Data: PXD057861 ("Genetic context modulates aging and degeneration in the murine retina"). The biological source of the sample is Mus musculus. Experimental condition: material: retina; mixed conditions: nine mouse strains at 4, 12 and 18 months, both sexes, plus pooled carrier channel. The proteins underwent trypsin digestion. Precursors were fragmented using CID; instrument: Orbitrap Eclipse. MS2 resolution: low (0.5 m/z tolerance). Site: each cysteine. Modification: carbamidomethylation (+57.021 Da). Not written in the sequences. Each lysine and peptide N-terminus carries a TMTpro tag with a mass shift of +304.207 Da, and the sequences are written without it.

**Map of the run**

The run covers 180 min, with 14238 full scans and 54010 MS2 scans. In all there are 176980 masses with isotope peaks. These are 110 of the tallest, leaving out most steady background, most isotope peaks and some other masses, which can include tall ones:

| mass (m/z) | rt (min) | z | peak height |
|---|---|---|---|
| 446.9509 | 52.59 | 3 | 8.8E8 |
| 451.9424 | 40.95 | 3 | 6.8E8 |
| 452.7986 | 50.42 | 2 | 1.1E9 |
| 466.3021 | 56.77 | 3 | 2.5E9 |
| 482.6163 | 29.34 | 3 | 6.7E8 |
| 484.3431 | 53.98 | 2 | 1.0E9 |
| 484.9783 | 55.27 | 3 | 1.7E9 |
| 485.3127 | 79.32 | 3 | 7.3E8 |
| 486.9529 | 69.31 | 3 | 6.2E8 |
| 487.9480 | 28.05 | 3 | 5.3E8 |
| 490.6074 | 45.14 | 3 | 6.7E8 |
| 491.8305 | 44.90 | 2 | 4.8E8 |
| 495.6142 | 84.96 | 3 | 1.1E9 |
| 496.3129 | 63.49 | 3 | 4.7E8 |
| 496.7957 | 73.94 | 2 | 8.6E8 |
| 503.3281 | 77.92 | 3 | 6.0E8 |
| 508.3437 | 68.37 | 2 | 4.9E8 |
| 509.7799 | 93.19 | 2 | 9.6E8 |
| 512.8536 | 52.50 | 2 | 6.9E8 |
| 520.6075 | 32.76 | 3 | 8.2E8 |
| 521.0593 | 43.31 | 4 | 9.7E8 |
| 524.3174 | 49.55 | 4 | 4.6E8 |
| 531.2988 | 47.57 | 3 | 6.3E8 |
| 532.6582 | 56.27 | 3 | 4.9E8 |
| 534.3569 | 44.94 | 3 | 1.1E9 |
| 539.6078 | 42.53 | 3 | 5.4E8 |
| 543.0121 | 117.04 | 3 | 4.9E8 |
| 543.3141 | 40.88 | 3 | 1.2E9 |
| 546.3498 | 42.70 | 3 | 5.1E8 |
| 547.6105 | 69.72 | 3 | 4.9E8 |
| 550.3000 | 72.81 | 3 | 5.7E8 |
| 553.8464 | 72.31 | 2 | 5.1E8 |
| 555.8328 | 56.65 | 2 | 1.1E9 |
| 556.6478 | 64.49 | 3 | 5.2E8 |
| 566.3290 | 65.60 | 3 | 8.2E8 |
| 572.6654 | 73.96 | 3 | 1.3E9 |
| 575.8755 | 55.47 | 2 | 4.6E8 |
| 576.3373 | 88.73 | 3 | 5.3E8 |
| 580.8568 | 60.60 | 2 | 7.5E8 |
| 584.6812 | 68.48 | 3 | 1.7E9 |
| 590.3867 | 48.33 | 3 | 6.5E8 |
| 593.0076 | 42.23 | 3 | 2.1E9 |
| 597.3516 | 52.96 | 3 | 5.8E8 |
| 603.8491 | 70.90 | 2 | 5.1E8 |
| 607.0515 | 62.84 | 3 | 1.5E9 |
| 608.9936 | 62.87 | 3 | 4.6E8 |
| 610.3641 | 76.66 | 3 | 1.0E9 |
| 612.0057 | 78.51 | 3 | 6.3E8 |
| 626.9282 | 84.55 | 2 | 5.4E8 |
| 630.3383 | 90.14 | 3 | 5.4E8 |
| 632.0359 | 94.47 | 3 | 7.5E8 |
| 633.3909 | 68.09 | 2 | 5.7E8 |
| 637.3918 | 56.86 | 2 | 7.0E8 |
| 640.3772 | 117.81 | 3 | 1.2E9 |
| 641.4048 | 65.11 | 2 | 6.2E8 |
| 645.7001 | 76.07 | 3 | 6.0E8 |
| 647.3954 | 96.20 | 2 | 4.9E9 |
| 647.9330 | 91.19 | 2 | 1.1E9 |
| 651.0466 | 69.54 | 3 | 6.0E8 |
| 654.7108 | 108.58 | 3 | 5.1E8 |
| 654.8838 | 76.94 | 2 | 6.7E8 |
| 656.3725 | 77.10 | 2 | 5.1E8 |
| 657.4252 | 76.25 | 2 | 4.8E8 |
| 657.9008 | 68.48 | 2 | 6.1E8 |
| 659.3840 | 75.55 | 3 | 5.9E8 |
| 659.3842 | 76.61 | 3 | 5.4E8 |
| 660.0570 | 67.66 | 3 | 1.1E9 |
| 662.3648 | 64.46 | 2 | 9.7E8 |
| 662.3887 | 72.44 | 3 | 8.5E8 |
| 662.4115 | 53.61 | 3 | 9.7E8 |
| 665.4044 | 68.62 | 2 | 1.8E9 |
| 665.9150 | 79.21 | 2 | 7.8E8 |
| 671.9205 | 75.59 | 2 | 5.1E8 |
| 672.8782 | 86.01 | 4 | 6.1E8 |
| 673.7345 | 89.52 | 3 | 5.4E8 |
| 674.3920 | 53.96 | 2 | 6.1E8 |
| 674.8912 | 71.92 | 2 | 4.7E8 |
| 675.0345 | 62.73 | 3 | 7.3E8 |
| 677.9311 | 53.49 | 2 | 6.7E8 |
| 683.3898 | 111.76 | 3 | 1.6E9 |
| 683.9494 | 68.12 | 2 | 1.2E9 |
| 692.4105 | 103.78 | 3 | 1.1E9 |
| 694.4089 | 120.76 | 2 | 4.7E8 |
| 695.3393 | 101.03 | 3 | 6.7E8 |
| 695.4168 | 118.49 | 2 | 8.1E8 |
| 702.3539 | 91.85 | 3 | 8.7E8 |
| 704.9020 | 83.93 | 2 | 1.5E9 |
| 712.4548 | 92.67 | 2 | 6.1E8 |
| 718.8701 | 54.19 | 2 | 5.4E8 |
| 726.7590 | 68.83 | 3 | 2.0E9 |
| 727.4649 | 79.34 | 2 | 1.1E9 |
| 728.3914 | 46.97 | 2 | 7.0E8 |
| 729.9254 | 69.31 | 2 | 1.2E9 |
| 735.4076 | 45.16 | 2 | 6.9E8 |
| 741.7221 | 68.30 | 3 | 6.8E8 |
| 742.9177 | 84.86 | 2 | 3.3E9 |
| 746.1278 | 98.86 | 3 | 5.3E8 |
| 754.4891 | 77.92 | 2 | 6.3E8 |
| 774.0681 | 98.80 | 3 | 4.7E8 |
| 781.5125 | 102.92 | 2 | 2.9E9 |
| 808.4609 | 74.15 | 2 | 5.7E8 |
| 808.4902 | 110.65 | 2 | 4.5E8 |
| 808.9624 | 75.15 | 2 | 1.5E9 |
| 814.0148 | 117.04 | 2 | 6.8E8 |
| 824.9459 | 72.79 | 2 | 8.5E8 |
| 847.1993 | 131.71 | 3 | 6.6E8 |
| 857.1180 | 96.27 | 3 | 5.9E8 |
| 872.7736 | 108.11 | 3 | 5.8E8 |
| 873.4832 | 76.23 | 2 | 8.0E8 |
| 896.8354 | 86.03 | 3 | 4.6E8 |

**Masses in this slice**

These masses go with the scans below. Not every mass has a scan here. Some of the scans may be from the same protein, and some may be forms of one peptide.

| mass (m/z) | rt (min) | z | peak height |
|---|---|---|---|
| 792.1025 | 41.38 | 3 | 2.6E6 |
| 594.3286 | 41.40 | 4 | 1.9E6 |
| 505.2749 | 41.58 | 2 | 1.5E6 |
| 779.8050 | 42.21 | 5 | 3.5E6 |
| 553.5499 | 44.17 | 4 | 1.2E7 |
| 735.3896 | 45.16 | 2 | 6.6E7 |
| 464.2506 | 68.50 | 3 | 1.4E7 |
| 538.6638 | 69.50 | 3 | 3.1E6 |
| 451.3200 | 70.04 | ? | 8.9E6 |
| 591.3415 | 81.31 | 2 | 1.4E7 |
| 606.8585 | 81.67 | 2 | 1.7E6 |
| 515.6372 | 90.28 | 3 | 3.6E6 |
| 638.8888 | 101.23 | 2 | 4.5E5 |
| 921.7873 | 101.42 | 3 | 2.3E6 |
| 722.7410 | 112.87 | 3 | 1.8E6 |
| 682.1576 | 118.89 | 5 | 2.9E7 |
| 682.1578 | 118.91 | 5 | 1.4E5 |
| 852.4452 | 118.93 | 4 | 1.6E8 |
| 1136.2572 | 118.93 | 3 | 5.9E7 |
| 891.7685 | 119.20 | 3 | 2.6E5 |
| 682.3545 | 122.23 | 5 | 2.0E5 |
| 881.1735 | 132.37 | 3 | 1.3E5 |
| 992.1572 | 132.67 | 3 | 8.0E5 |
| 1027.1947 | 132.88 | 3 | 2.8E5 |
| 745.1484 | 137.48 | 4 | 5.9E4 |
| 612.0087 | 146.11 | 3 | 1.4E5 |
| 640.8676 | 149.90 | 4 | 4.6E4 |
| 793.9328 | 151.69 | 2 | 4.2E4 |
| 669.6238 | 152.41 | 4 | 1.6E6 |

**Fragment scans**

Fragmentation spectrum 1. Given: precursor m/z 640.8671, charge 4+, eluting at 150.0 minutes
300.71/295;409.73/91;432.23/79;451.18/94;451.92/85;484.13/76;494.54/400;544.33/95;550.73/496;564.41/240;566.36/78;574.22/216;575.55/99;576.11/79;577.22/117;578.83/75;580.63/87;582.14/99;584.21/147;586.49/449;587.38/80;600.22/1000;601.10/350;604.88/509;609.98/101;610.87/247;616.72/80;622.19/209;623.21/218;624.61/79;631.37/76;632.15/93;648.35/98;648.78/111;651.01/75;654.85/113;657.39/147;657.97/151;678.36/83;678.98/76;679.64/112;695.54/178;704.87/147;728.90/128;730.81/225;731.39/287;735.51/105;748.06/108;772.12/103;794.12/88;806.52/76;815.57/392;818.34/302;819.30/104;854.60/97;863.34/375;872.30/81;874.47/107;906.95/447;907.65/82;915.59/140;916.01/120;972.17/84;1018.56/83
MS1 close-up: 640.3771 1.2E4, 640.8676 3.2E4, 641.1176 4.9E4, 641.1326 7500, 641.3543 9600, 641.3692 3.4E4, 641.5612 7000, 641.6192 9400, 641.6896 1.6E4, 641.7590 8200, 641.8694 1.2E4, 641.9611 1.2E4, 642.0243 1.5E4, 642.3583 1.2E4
Peaks accounted for: {"y4": 432.23, "y6 +PA": 600.22, "y6++": 300.71, "y7 +M": 731.39, "y8 +S": 818.34, "y10 +SL": 1018.56, "y12++ +TQ": 624.61, "y14++ +AA": 695.54, "y15++ +A": 730.81, "b7": 874.47, "b10++ +LLA": 586.49, "b12++ +AA": 657.39, "b14++ +TQ": 772.12, "b15++ +S": 815.57, "b17++ +LS": 915.59, "y13-H2O++": 651.01, "b15-H2O++": 806.52, "b18-H2O++": 972.17, "b16++ or y18++": 872.30, "y6 isotope": 601.10, "y8 isotope": 819.30}
Suggested sequence: LSAAGIGLLAAATQSLSMPASLGR (0.99)

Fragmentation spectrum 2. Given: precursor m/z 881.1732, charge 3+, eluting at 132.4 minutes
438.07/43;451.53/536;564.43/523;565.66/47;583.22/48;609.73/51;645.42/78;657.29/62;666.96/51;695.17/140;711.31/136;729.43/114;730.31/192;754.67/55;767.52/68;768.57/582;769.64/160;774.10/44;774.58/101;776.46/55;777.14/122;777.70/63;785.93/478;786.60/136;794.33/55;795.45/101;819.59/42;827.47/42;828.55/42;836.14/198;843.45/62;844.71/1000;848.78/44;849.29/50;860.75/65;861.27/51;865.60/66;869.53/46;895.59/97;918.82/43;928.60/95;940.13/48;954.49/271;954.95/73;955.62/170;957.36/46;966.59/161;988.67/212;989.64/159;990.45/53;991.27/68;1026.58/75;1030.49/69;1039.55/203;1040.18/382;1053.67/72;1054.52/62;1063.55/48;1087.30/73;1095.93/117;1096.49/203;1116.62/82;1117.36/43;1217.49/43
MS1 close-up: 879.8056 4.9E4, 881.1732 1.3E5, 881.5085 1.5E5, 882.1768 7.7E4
Peaks accounted for: {"y1 +K": 451.53, "y2 +L": 564.43, "y4 +GF": 768.57, "y6 +AN[Deamidated]": 954.49, "y7 +V": 1053.67, "y13++": 827.47, "b3 +NLI": 645.42, "b4 +E": 774.58, "b6 +TI": 988.67, "b7 +Q": 1116.62, "b10++ +TNG": 695.17, "b13++ +SLV": 844.71, "b17++": 1039.55, "b18++ +L": 1096.49, "y5-H2O": 865.60, "b11-H2O++": 729.43, "b12-H2O++": 785.93, "b15-H2O++": 928.60, "y4 isotope": 769.64, "b6 isotope": 989.64}
Suggested sequence: NLIETIQTNGSLVAN[Deamidated]GFLK (0.90); NLIETIQTN[Deamidated]GSLVANGFLK (0.05)

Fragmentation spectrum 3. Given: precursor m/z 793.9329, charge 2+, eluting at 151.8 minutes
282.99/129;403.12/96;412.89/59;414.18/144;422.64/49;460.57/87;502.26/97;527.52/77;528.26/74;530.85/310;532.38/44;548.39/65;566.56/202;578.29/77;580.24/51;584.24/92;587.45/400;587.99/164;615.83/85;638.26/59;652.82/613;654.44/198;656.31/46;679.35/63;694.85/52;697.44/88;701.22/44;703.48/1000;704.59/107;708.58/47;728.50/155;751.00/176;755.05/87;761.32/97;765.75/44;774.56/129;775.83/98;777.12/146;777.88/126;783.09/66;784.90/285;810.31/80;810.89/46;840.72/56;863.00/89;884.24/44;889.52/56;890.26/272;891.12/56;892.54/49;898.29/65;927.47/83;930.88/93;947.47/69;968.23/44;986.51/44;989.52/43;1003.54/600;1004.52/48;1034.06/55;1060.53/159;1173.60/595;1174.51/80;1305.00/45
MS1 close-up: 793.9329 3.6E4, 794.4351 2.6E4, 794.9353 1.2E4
Peaks accounted for: {"y2 +TY": 282.99, "y3 +M": 414.18, "y5 +GL": 584.24, "y6 +I": 697.44, "y7 +L": 810.31, "b4": 777.12, "b5 +L": 890.26, "b6 +I": 1003.54, "b7 +G": 1060.53, "b8 +L": 1173.60, "y6-H2O": 679.35, "b2-H2O": 587.45, "b6-NH3": 986.51, "precursor-H2O++": 784.90, "b5 isotope": 891.12, "b6 isotope": 1004.52, "b8 isotope": 1174.51}
Suggested sequence: WNTALIGLMTY (0.99)

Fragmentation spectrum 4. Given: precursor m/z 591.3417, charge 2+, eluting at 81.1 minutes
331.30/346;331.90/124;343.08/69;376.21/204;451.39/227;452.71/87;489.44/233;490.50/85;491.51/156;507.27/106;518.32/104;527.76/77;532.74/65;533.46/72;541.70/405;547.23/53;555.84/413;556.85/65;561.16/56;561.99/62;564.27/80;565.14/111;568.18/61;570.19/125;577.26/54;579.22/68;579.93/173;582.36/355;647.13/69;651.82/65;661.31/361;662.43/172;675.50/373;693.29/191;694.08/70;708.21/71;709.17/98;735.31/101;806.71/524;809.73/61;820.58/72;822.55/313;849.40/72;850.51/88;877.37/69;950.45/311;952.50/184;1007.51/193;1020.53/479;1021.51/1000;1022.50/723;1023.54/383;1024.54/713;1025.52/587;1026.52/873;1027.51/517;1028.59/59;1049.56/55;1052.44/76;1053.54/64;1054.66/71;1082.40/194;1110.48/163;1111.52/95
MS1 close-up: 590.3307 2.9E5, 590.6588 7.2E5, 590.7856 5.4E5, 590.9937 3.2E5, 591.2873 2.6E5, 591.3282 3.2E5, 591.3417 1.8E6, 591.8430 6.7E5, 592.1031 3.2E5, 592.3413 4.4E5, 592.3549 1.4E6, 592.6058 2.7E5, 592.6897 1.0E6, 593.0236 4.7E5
Peaks accounted for: {"y4": 507.27, "y5 +W": 693.29, "y6 +L": 806.71, "b1 +A": 376.21, "b2 +L": 489.44, "b3 +W": 675.50, "b4 +F": 822.55, "b5 +Q": 950.45, "b6 +G": 1007.51, "y3-NH3": 343.08, "precursor-H2O++": 582.36, "b2 isotope": 490.50}
Suggested sequence: ALWFQGR (0.99)

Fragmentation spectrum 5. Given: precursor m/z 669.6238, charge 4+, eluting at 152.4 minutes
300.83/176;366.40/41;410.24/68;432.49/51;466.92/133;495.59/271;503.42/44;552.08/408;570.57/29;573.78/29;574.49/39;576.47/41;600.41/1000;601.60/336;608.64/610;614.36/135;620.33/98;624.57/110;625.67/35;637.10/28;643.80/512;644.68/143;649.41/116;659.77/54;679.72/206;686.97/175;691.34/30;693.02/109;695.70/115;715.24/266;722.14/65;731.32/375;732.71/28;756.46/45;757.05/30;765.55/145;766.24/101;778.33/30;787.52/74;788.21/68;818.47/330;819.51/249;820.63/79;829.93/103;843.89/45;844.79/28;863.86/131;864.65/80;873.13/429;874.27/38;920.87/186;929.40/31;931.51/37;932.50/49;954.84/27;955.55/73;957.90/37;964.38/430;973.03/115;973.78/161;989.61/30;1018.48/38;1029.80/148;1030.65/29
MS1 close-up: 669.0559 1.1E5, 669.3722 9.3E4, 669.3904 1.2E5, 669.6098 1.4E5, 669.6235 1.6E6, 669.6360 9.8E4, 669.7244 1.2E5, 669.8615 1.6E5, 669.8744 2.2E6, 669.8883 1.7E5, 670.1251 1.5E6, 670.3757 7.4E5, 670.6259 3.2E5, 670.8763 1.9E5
Compared with scan 1, this peptide measures about 115.03 Da heavier. The peaks in common include that scan's y4, y6, y6++, y8, y10, y12++ and y14++. Moved by the same mass, divided by the ion's charge: scan 1's b7 to 989.61 (b8 here), b12++ to 715.24 (b13++ here), b14++ to 829.93 (b15++ here), b17++ to 973.03 (b18++ here).
Peaks accounted for: {"y4": 432.49, "y5 +A": 503.42, "y6 +P": 600.41, "y6++": 300.83, "y8 +SM": 818.47, "y9 +L": 931.51, "y10 +S": 1018.48, "y12++ +TQ": 624.57, "y14++ +AA": 695.70, "y16++ +LA": 787.52, "b3 +DLS": 620.33, "b4 +A": 691.34, "b7 +AGI": 932.50, "b8 +G": 989.61, "b9++ +L": 552.08, "b10++ +L": 608.64, "b12++ +AA": 679.72, "b13++ +A": 715.24, "b14++ +T": 765.55, "b15++ +Q": 829.93, "b18++ +SLS": 973.03, "b18-H2O++": 964.38, "b19-H2O++": 1029.80, "y7 or y15++": 731.32, "b17-H2O++ or y19-NH3++": 920.87, "y6 isotope": 601.60}
Suggested sequence: DLSAAGIGLLAAATQSLSMPASLGR (0.99)

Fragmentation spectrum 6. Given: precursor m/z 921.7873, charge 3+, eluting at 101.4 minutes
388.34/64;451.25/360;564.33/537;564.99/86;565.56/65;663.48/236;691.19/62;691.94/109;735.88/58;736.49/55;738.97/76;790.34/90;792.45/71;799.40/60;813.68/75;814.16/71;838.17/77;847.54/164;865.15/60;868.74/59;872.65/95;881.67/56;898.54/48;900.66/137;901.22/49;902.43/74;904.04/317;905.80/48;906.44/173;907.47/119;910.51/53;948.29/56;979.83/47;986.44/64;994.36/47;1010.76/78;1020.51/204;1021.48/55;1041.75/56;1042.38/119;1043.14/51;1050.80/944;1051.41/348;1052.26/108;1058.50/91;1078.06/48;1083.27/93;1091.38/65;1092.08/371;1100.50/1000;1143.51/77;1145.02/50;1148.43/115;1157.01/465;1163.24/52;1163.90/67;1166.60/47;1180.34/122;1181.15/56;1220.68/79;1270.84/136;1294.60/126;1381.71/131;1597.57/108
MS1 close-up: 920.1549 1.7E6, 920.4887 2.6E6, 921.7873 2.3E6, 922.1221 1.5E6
Peaks accounted for: {"y1 +K": 451.25, "y2 +L": 564.33, "y3 +V": 663.48, "y5 +NE": 906.44, "y7 +ME": 1166.60, "y9++ +SE": 691.94, "y12++ +CNS": 872.65, "b6": 1020.51, "b7 +C": 1180.34, "b8 +N": 1294.60, "b9 +S": 1381.71, "b9++": 691.19, "b11 +SE": 1597.57, "b11++": 799.40, "b14++ +MEN": 986.44, "b15++ +E": 1050.80, "b16++ +V": 1100.50, "b17++ +L": 1157.01, "b11-H2O++": 790.34, "b16-H2O++": 1091.38, "b15-H2O++ or b15-NH3++": 1042.38, "b6 isotope": 1021.48, "b7 isotope": 1181.15}
Suggested sequence: GTWEELCNSSEMENEVLK (0.99)

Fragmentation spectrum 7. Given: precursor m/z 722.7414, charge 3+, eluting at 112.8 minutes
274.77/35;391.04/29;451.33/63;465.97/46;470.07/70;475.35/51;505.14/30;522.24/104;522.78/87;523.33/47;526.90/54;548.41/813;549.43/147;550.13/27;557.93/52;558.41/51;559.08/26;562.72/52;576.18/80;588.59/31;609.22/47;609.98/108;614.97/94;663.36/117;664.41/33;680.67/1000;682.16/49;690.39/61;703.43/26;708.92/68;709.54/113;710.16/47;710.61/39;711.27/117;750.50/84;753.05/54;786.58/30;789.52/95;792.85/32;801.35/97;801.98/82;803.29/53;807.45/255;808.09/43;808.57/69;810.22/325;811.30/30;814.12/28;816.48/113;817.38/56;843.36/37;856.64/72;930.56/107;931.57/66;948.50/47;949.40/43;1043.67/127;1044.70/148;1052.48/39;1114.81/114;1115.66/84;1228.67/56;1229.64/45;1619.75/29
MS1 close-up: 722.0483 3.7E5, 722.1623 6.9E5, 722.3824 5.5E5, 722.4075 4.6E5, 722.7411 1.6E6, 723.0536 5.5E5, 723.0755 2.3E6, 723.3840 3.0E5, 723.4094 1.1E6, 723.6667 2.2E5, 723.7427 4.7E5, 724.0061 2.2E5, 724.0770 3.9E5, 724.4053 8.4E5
Peaks accounted for: {"y1 +K": 451.33, "y2 +P": 548.41, "y2++": 274.77, "y3 +D": 663.36, "y4 +S": 750.50, "y5 +G": 807.45, "y7 +NM": 1052.48, "y7++": 526.90, "b2 +GL": 475.35, "b4 +LD": 703.43, "b5 +I": 816.48, "b6 +N": 930.56, "b7 +I": 1043.67, "b7++": 522.24, "b8 +A": 1114.81, "b8++": 557.93, "b9 +N": 1228.67, "b9++": 614.97, "b10++ +M": 680.67, "b11++ +G": 708.92, "b13++ +SD": 810.22, "y5-H2O": 789.52, "y9-H2O++": 609.98, "b13-H2O++ or b13-NH3++": 801.35, "y2 isotope": 549.43, "y3 isotope": 664.41, "b5 isotope": 817.38, "b6 isotope": 931.57, "b8 isotope": 1115.66, "b9 isotope": 1229.64}
Suggested sequence: GLLDINIANMGSDPK (0.99)

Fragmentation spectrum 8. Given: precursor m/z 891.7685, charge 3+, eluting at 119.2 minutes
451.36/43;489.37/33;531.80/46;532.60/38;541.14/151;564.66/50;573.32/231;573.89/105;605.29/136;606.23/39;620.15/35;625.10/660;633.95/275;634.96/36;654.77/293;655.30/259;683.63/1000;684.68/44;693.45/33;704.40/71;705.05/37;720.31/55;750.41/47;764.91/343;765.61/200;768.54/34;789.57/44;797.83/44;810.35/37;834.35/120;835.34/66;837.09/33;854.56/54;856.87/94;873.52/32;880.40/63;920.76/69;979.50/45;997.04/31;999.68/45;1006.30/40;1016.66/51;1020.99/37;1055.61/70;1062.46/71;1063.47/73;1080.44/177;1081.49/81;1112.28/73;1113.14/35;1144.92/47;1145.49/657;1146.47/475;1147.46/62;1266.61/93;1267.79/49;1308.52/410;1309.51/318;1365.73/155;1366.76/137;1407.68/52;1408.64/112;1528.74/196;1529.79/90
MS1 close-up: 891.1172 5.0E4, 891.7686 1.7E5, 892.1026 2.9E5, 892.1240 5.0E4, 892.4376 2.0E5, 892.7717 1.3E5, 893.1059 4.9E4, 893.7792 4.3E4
Peaks accounted for: {"y5": 605.29, "y6 +D": 720.31, "y7 +N": 834.35, "y10 +PDV": 1145.49, "y10++": 573.32, "y11 +Y": 1308.52, "y11++": 654.77, "y12 +V": 1407.68, "y12++": 704.40, "b2 +AI": 489.37, "b4 +GF": 693.45, "b5 +G": 750.41, "b7 +ND": 979.50, "b8 +T": 1080.44, "b9 +W": 1266.61, "b9++": 633.95, "b10 +V": 1365.73, "b10++": 683.63, "b11 +Y": 1528.74, "b11++": 764.91, "b8-H2O": 1062.46, "b8-NH3": 1063.47, "y5 isotope": 606.23, "y7 isotope": 835.34, "b8 isotope": 1081.49, "y10 isotope": 1146.47, "b9 isotope": 1267.79, "y11 isotope": 1309.51, "b10 isotope": 1366.76, "b11 isotope": 1529.79}
Suggested sequence: AIGFGNDTWVYPDVNDPEFGR (0.99)

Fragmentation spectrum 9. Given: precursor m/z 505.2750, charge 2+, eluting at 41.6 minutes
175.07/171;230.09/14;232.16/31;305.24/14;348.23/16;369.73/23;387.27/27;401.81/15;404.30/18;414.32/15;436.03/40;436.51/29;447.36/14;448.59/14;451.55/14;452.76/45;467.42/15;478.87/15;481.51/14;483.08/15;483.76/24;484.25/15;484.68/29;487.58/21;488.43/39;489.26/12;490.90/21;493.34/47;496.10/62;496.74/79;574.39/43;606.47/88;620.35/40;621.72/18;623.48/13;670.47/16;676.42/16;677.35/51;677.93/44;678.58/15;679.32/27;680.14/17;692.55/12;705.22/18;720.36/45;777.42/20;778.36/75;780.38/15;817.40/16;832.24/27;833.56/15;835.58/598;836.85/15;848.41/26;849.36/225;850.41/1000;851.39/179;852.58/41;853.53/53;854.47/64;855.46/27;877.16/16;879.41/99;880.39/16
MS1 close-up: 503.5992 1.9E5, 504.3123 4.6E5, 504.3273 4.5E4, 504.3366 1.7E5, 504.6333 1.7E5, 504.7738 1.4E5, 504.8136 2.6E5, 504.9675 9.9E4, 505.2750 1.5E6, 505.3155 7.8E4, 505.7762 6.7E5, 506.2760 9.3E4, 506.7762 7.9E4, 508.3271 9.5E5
Peaks accounted for: {"y1 +R": 175.07, "y2 +G": 232.16, "y6": 574.39, "b3 +MAV": 606.47, "b5 +DG": 778.36, "b6 +G": 835.58, "y4-NH3": 387.27}
Suggested sequence: MAVDGGR (0.45); MPSASGR (0.10)

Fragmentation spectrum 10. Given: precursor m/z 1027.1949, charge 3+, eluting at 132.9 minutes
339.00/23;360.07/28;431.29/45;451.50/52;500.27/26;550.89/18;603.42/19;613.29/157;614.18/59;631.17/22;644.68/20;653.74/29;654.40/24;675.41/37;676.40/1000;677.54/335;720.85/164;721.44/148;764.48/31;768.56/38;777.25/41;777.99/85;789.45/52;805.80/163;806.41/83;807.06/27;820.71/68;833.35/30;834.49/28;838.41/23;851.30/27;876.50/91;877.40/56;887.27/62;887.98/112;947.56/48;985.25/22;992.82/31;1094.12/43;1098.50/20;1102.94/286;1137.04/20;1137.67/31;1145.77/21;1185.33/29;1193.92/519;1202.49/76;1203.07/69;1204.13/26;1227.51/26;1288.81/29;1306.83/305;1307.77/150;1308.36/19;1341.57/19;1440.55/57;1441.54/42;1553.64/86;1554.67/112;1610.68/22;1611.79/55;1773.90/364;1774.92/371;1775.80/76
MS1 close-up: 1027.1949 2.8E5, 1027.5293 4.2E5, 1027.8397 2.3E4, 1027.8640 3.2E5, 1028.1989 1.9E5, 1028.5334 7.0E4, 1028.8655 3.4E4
Peaks accounted for: {"y3 +PQK": 676.40, "y4 +I": 789.45, "y5 +S": 876.50, "y6 +A": 947.56, "y9 +PDF": 1306.83, "y9++": 653.74, "y12++ +LGY": 820.71, "b5": 838.41, "b6 +F": 985.25, "b7 +I": 1098.50, "b8 +E": 1227.51, "b9 +N": 1341.57, "b10 +V": 1440.55, "b10++": 720.85, "b11 +L": 1553.64, "b11++": 777.25, "b12 +G": 1610.68, "b12++": 805.80, "b13 +Y": 1773.90, "b17++": 1102.94, "b19++ +SI": 1202.49, "y9-H2O": 1288.81, "b11-H2O++": 768.56, "b19-H2O++": 1193.92, "y3 isotope": 677.54, "y5 isotope": 877.40, "y9 isotope": 1307.77, "b10 isotope": 1441.54, "b13 isotope": 1774.92}
Suggested sequence: GCDSNFIENVLGYPDFASIPQK (0.99)

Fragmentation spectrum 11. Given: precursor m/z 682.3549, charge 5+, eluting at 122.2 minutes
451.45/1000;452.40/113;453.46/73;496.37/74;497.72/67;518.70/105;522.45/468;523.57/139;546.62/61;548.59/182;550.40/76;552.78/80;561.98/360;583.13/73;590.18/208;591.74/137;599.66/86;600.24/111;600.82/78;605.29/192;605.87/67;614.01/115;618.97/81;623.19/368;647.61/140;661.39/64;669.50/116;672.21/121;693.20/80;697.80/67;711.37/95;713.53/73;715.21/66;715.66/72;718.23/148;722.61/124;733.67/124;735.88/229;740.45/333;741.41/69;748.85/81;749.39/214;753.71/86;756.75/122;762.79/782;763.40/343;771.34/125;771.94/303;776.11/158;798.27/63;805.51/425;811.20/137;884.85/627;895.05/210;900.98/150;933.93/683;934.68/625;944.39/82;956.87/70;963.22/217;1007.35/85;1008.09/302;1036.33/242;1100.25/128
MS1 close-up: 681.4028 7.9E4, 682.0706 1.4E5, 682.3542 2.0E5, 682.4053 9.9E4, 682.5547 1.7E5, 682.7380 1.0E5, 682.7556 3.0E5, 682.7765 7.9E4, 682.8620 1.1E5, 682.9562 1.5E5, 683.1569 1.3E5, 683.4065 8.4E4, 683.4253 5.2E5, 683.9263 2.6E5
Peaks accounted for: {"y1 +K": 451.45, "y2 +A": 522.45, "y6++": 497.72, "y8++ +GA": 561.98, "y9++ +S": 605.29, "y10++ +Q": 669.50, "y11++ +G": 697.80, "b4": 693.20, "b12++": 811.20, "b13++ +F": 884.85, "b14++ +V": 933.93, "b16++ +FG": 1036.33, "b17++ +Q": 1100.25, "y1 isotope": 452.40, "y2 isotope": 523.57}
Suggested sequence: SGPFGQIFRPDNFVFGQSGAGN[Deamidated]NWAK (0.55); SGPFGQIFRPDNFVFGQSGAGNN[Deamidated]WAK (0.35); SGPFGQIFRPDN[Deamidated]FVFGQSGAGNNWAK (0.05)

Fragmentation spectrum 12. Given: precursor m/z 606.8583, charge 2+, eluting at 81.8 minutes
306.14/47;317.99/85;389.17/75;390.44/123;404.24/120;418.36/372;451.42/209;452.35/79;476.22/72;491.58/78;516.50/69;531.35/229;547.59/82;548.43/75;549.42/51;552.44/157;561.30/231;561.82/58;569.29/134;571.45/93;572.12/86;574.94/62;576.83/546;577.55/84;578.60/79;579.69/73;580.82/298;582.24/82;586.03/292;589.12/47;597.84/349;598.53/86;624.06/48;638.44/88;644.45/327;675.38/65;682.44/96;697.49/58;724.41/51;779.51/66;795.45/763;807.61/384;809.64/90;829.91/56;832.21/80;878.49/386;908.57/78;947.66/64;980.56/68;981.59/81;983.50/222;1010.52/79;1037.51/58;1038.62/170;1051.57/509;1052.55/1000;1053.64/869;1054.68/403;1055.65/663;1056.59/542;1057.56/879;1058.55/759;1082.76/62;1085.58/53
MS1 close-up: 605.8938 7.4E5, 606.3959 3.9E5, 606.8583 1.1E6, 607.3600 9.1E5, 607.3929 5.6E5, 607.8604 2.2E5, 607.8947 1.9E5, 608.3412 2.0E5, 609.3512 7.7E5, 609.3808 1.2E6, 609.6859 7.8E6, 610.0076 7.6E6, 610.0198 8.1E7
Peaks accounted for: {"y4": 569.29, "y5 +L": 682.44, "y6 +L": 795.45, "b1 +I": 418.36, "b2 +L": 531.35, "b3 +L": 644.45, "b4 +Y": 807.61, "b5 +A": 878.49, "b6 +C": 1038.62, "y3-NH3": 389.17, "a1": 390.44, "precursor-H2O++": 597.84}
Suggested sequence: ILLYACR (0.99)

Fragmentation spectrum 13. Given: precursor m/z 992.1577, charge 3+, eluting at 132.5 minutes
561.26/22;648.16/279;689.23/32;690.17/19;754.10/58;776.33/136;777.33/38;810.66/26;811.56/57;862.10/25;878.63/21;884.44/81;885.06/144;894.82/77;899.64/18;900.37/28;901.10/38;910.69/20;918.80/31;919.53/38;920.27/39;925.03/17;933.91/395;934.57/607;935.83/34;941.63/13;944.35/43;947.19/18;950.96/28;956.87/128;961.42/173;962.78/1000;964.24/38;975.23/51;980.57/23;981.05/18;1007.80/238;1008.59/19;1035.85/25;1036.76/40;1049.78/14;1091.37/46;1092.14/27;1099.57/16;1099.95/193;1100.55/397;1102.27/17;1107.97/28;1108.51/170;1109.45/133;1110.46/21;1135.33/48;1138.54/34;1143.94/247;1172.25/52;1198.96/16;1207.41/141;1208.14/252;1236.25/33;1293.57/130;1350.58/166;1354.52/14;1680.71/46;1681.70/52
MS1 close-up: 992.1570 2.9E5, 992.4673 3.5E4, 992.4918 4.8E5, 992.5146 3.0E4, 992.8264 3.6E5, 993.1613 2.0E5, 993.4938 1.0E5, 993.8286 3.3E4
Peaks accounted for: {"y5": 561.26, "y7 +GA": 689.23, "y8 +S": 776.33, "y10 +GQ": 961.42, "y11 +F": 1108.51, "y12 +V": 1207.41, "y13 +F": 1354.52, "y16 +PDN": 1680.71, "y17++ +R": 918.80, "b6": 878.63, "b8 +IF": 1138.54, "b9++ +R": 648.16, "b11++ +PD": 754.10, "b13++ +NF": 884.44, "b14++ +V": 933.91, "b15++ +F": 1007.80, "b17++ +GQ": 1100.55, "b18++ +S": 1143.94, "b19++ +G": 1172.25, "b21++ +AG": 1236.25, "b22++ +N": 1293.57, "b23++ +N": 1350.58, "y10-NH3": 944.35, "y8 isotope": 777.33, "y11 isotope": 1109.45, "y16 isotope": 1681.70}
Suggested sequence: SGPFGQIFRPDNFVFGQSGAGNNWA (0.99)

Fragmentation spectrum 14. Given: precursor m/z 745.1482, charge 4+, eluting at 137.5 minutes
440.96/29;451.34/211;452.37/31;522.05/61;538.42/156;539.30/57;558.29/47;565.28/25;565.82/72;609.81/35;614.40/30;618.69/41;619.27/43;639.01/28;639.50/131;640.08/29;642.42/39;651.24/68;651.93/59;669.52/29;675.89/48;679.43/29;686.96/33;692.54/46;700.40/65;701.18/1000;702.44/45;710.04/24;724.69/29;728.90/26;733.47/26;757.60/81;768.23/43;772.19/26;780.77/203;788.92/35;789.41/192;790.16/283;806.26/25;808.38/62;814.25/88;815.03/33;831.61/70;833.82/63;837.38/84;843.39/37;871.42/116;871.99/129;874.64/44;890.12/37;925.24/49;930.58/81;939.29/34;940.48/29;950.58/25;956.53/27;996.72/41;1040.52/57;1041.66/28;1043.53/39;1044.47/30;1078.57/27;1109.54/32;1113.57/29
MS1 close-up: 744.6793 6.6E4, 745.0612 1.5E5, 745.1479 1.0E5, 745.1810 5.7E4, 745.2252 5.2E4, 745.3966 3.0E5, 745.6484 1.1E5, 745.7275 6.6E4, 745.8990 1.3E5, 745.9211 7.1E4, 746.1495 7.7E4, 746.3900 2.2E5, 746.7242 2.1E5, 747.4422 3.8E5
Peaks accounted for: {"y1 +K": 451.34, "y2 +S": 538.42, "y3 +T": 639.50, "y12++": 789.41, "b5": 930.58, "b6 +L": 1043.53, "b10++": 701.18, "b11++ +I": 757.60, "b13++ +DI": 871.42, "y1 isotope": 452.37, "y2 isotope": 539.30, "b6 isotope": 1044.47}
Suggested sequence: MFMSELSGNVIDICPVGALTSK (0.90)

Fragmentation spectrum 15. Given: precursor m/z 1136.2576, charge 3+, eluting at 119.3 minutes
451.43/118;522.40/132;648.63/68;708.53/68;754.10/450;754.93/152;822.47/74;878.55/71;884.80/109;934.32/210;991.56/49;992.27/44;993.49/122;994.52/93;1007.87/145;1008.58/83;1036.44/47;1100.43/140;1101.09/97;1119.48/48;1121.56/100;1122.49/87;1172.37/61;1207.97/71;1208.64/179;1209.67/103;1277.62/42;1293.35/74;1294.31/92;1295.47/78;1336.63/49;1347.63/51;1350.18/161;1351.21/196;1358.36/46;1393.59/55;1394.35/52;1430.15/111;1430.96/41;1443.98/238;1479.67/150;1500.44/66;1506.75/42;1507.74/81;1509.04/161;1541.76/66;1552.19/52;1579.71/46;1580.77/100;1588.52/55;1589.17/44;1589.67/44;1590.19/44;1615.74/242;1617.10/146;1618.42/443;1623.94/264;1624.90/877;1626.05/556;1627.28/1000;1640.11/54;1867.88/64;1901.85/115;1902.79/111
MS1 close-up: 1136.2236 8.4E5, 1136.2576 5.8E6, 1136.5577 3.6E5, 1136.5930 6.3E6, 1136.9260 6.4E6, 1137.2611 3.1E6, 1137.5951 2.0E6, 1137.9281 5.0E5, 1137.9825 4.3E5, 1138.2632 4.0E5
Against scan 13, this peptide measures about 432.30 Da heavier. Recurring here: that scan's b11++, b13++, b14++, b15++, b17++, b19++, b22++ and b23++. Moved by the same mass: that scan's y5 to 993.49 (y6 here), y7 to 1121.56 (y8 here), y10 to 1393.59 (y11 here), y12 to 1640.11 (y13 here).
Peaks accounted for: {"y1 +K": 451.43, "y2 +A": 522.40, "y3 +W": 708.53, "y4 +N": 822.47, "y6 +GN": 993.49, "y8 +GA": 1121.56, "y10 +QS": 1336.63, "y11 +G": 1393.59, "y13 +VF": 1640.11, "y16++ +DNF": 1008.58, "y24++": 1479.67, "b6": 878.55, "b7 +I": 991.56, "b11": 1506.75, "b11++": 754.10, "b13++ +NF": 884.80, "b14++ +V": 934.32, "b15++ +F": 1007.87, "b16++ +G": 1036.44, "b17++ +Q": 1100.43, "b19++ +SG": 1172.37, "b20++ +A": 1207.97, "b22++ +GN": 1293.35, "b23++ +N": 1350.18, "b9-NH3": 1277.62, "y9 or y19++": 1208.64, "y6 isotope": 994.52, "y8 isotope": 1122.49}
Suggested sequence: SGPFGQIFRPDNFVFGQSGAGNNWAK (0.99)

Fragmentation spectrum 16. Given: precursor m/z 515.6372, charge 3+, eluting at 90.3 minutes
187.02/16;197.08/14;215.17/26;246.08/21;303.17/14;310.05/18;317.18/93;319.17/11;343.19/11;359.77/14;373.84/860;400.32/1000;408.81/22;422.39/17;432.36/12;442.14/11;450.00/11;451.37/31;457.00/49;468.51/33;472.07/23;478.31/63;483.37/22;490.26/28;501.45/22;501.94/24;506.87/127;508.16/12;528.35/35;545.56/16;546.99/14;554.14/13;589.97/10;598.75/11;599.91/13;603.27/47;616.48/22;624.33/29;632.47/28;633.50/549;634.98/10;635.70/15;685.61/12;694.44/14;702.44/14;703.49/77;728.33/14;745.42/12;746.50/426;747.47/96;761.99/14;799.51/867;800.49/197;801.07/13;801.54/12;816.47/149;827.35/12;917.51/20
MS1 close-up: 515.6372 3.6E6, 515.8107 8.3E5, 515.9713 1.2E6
Peaks accounted for: {"y4": 490.26, "y5 +I": 603.27, "y7 +PV": 799.51, "y7++": 400.32, "y8++ +I": 457.00, "b3 +TNI": 633.50, "b3++": 317.18, "b4 +I": 746.50, "b4++": 373.84, "b6++ +PV": 472.07, "b7++ +I": 528.35, "b3-NH3": 616.48, "b4 isotope": 747.47, "y7 isotope": 800.49}
Suggested sequence: TNIIPVIEDAR (0.70); TNIIPVLEDAR (0.30)

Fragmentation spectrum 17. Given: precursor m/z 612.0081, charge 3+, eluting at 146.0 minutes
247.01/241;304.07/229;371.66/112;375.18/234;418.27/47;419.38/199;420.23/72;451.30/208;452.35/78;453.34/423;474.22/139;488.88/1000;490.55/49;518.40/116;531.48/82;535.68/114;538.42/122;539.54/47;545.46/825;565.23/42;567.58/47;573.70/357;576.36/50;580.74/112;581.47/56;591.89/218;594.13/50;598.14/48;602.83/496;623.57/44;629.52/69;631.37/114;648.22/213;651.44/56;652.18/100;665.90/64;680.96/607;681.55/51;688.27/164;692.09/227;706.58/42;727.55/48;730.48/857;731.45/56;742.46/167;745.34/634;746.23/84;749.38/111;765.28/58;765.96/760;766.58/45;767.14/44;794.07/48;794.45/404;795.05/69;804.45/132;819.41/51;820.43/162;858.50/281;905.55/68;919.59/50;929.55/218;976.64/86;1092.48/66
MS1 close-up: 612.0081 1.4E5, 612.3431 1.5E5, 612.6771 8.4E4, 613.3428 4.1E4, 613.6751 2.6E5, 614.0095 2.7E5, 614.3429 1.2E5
Peaks accounted for: {"y2 +PM": 247.01, "y3 +G": 304.07, "y4 +A": 375.18, "y5 +V": 474.22, "y7 +DV": 688.27, "y8 +G": 745.34, "y9 +I": 858.50, "y10 +A": 929.55, "y11 +Y": 1092.48, "b1 +I": 418.27, "b3 +PN": 629.52, "b4 +I": 742.46, "b5 +Y": 905.55, "b5++": 453.34, "b6 +A": 976.64, "b6++": 488.88, "b7++ +I": 545.46, "b8++ +G": 573.70, "b9++ +D": 631.37, "b10++ +V": 680.96, "b11++ +V": 730.48, "b12++ +A": 765.96, "b13++ +G": 794.45, "y8 isotope": 746.23}
Suggested sequence: IPNIYAIGDVVAGPM (0.99)

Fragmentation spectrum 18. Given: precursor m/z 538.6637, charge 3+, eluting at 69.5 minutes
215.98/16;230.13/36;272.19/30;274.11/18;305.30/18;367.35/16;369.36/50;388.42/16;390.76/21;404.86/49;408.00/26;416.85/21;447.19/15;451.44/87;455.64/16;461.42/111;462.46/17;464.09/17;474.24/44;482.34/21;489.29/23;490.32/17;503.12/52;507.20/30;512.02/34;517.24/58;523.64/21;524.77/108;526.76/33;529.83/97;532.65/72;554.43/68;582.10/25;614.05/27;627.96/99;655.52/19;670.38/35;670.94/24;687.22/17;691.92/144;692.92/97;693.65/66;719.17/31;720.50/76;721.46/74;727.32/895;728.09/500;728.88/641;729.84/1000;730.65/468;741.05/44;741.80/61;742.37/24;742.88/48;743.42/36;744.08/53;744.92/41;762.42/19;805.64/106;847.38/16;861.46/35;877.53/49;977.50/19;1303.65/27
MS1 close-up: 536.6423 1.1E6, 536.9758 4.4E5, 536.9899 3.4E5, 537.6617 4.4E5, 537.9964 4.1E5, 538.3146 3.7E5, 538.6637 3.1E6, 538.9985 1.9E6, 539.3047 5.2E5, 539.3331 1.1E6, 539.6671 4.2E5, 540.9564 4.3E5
Peaks accounted for: {"y4": 507.20, "y7 +ALW": 877.53, "b1++ +K": 369.36, "b2++ +A": 404.86, "b3++ +L": 461.42, "b4++ +W": 554.43, "b5++ +F": 627.96, "b6++ +Q": 691.92, "b7++ +G": 720.50}
Suggested sequence: KALWFQGR (0.90)

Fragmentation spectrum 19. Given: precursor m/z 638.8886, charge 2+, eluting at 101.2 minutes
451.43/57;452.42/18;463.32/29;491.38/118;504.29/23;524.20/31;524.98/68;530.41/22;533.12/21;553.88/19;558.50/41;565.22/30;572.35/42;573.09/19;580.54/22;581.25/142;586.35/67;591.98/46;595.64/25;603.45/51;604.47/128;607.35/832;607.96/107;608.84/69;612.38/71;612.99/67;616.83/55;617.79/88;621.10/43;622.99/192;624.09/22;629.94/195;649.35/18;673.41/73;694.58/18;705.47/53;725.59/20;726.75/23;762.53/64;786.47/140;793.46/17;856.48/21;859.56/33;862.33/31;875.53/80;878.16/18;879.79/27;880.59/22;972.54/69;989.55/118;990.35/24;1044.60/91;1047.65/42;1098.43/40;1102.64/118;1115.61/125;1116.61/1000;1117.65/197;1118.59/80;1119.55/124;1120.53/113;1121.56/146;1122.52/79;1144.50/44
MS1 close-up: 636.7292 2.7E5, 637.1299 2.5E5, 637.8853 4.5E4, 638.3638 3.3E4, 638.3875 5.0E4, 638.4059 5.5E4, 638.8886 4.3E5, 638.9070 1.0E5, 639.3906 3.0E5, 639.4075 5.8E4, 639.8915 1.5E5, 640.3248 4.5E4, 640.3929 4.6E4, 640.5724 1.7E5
Peaks accounted for: {"y5": 572.35, "y6 +T": 673.41, "y7 +L": 786.47, "b1 +W": 491.38, "b2 +L": 604.47, "b3 +T": 705.47, "b4 +G": 762.53, "b5 +L": 875.53, "b6 +N": 989.55, "b7 +L": 1102.64, "b2-H2O": 586.35, "b6-NH3": 972.54, "a1": 463.32, "precursor-H2O++": 629.94, "b6 isotope": 990.35}
Suggested sequence: WLTGLNLR (0.99)

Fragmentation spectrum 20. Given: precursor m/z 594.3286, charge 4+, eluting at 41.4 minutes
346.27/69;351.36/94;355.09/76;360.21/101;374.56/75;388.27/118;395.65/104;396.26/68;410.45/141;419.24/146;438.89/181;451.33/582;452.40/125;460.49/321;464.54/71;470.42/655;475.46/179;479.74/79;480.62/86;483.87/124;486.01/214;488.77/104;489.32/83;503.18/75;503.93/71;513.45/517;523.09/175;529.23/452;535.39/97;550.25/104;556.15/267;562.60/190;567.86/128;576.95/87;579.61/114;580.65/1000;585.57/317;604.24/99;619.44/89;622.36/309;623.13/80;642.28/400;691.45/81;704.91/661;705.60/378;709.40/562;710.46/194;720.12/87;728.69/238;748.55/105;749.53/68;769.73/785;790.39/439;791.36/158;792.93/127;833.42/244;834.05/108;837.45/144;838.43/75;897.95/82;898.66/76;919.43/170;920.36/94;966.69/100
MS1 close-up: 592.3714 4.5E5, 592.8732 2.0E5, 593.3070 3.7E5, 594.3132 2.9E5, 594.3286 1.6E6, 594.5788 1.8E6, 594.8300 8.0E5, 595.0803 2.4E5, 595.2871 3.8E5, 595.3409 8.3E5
Peaks accounted for: {"y1 +K": 451.33, "y3 +EE": 709.40, "y4 +Q": 837.45, "y4++": 419.24, "y5++ +E": 483.87, "y7++ +GK": 728.69, "y8++ +E": 792.93, "y8+++": 529.23, "b2 +TE": 535.39, "b3 +S": 622.36, "b5 +PA": 790.39, "b6 +E": 919.43, "b6++": 460.49, "b7++ +G": 488.77, "b8++ +K": 704.91, "b9++ +E": 769.73, "b10++ +Q": 833.42, "b11++ +E": 897.95, "b7-H2O++": 479.74, "y1 isotope": 452.40, "y3 isotope": 710.46, "b5 isotope": 791.36, "y4 isotope": 838.43, "b6 isotope": 920.36}
Suggested sequence: TESPAEGKEQEEK (0.99)

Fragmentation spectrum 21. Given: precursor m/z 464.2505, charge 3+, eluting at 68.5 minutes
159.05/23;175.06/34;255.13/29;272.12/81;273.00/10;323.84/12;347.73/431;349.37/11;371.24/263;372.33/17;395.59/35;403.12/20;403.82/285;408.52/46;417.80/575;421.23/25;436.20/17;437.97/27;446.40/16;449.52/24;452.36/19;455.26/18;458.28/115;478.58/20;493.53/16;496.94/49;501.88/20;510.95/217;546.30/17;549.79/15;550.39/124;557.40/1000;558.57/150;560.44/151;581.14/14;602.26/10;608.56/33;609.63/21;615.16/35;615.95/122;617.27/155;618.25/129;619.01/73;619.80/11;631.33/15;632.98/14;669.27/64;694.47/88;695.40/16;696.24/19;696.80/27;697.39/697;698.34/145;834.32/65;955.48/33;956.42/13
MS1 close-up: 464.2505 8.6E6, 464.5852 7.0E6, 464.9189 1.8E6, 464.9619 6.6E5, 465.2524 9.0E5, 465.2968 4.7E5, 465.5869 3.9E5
Peaks accounted for: {"y1 +R": 175.06, "y2 +P": 272.12, "y3 +V": 371.24, "y4 +W": 557.40, "y5 +H": 694.47, "y5++": 347.73, "y6++ +F": 421.23, "y8 +GG": 955.48, "b3 +MGG": 550.39, "b4 +F": 697.39, "b5 +H": 834.32, "b5++": 417.80, "b6++ +W": 510.95, "b7++ +V": 560.44, "y2-NH3": 255.13, "b6-H2O++": 501.88, "precursor-H2O+++": 458.28, "imm. W": 159.05, "y3 isotope": 372.33, "y4 isotope": 558.57, "y5 isotope": 695.40, "b4 isotope": 698.34, "y8 isotope": 956.42}
Suggested sequence: MGGFHWVPR (0.99)

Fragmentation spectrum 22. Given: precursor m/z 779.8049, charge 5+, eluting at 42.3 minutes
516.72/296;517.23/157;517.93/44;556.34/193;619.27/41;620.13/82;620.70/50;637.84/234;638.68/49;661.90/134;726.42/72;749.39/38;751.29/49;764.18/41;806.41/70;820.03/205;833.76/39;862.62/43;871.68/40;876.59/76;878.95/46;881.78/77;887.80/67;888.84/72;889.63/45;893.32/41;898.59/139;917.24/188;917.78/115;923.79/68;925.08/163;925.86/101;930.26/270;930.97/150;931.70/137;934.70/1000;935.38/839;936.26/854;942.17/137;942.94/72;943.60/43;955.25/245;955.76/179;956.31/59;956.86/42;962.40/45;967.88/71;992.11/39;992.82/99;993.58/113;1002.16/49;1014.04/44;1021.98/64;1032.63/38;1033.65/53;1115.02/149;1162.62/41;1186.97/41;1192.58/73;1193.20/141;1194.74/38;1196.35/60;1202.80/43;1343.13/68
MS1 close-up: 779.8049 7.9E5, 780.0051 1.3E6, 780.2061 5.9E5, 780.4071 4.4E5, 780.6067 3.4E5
Peaks accounted for: {"y7": 1032.63, "y7++": 516.72, "y18+++": 925.08, "b3 +AED": 620.13, "b4 +E": 749.39, "b5 +G": 806.41, "b6 +S": 893.32, "b13++": 935.38, "b14++ +D": 992.82, "b16++ +ED": 1115.02, "b19+++ +KSD": 955.25, "y6-H2O": 943.60}
Suggested sequence: AEDEGSTEEGGKADEDKSDAEGKPAR (0.99)

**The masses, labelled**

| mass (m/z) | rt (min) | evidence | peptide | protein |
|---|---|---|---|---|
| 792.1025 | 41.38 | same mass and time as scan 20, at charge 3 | TESPAEGKEQEEK | Matr3 |
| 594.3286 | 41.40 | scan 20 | TESPAEGKEQEEK | Matr3 |
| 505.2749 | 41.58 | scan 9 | MAVDGGR (only a guess) | - |
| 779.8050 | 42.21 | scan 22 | AEDEGSTEEGGKADEDKSDAEGKPAR | Tceal5 |
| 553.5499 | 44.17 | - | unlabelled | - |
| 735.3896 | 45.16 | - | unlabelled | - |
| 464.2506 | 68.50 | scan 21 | MGGFHWVPR | Tceal5 (or a close relative) |
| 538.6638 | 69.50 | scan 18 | KALWFQGR | Matr3 |
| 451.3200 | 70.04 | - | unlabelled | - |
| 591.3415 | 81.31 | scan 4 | ALWFQGR | Matr3 |
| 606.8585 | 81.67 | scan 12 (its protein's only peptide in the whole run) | ILLYACR | Polr2i (rests on one peptide) |
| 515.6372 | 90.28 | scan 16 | TNIIPVIEDAR (I or L uncertain) | Fbl (or a close relative) |
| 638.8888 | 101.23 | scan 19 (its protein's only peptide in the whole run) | WLTGLNLR | Chadl (rests on one peptide) |
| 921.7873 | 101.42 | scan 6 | GTWEELCNSSEMENEVLK | Acsl3 |
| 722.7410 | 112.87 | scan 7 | GLLDINIANMGSDPK | Cnga1 |
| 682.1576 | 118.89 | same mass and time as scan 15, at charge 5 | SGPFGQIFRPDNFVFGQSGAGNNWAK | Tubb5 (or a close relative) |
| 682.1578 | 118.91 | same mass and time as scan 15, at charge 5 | SGPFGQIFRPDNFVFGQSGAGNNWAK | Tubb5 (or a close relative) |
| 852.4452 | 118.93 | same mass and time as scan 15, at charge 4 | SGPFGQIFRPDNFVFGQSGAGNNWAK | Tubb5 (or a close relative) |
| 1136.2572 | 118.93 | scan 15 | SGPFGQIFRPDNFVFGQSGAGNNWAK | Tubb5 (or a close relative) |
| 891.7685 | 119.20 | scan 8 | AIGFGNDTWVYPDVNDPEFGR | Cnga1 |
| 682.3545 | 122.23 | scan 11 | SGPFGQIFRPDNFVFGQSGAGN[Deamidated]NWAK (site uncertain) | Tubb5 (or a close relative) |
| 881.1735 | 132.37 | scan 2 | NLIETIQTNGSLVAN[Deamidated]GFLK (site uncertain) | Gart |
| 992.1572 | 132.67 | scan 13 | SGPFGQIFRPDNFVFGQSGAGNNWA | Tubb5 (or a close relative) |
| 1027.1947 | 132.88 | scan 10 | GCDSNFIENVLGYPDFASIPQK | Sec24b |
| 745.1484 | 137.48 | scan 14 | MFMSELSGNVIDICPVGALTSK | Ndufs1 |
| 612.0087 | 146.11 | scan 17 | IPNIYAIGDVVAGPM | Dld |
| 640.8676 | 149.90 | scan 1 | LSAAGIGLLAAATQSLSMPASLGR | Matr3 |
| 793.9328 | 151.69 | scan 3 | WNTALIGLMTY | Prpf8 |
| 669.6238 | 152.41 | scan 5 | DLSAAGIGLLAAATQSLSMPASLGR | Matr3 |

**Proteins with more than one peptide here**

- Scans 1, 4, 5, 18 and 20: 5 peptides of Matrin-3 (Matr3, Q8K310). These scans cover residues 20-44, 555-562 and 617-629 of its 846 residues.
- Scans 7 and 8: 2 peptides of Cyclic nucleotide-gated channel alpha-1 (Cnga1, P29974). These scans cover residues 316-336 and 599-613 of its 684 residues.
- Scans 11, 13 and 15: 2 peptides of Tubulin beta-5 chain (Tubb5, P99024). These scans cover residues 78-103 of its 444 residues. Each could also come from a close relative.
- Scans 21 and 22: 2 peptides of Transcription elongation factor A protein-like 5 (Tceal5, Q8CCT4). These scans cover residues 18-43 and 158-166 of its 200 residues. 1 of the peptides could also come from a close relative.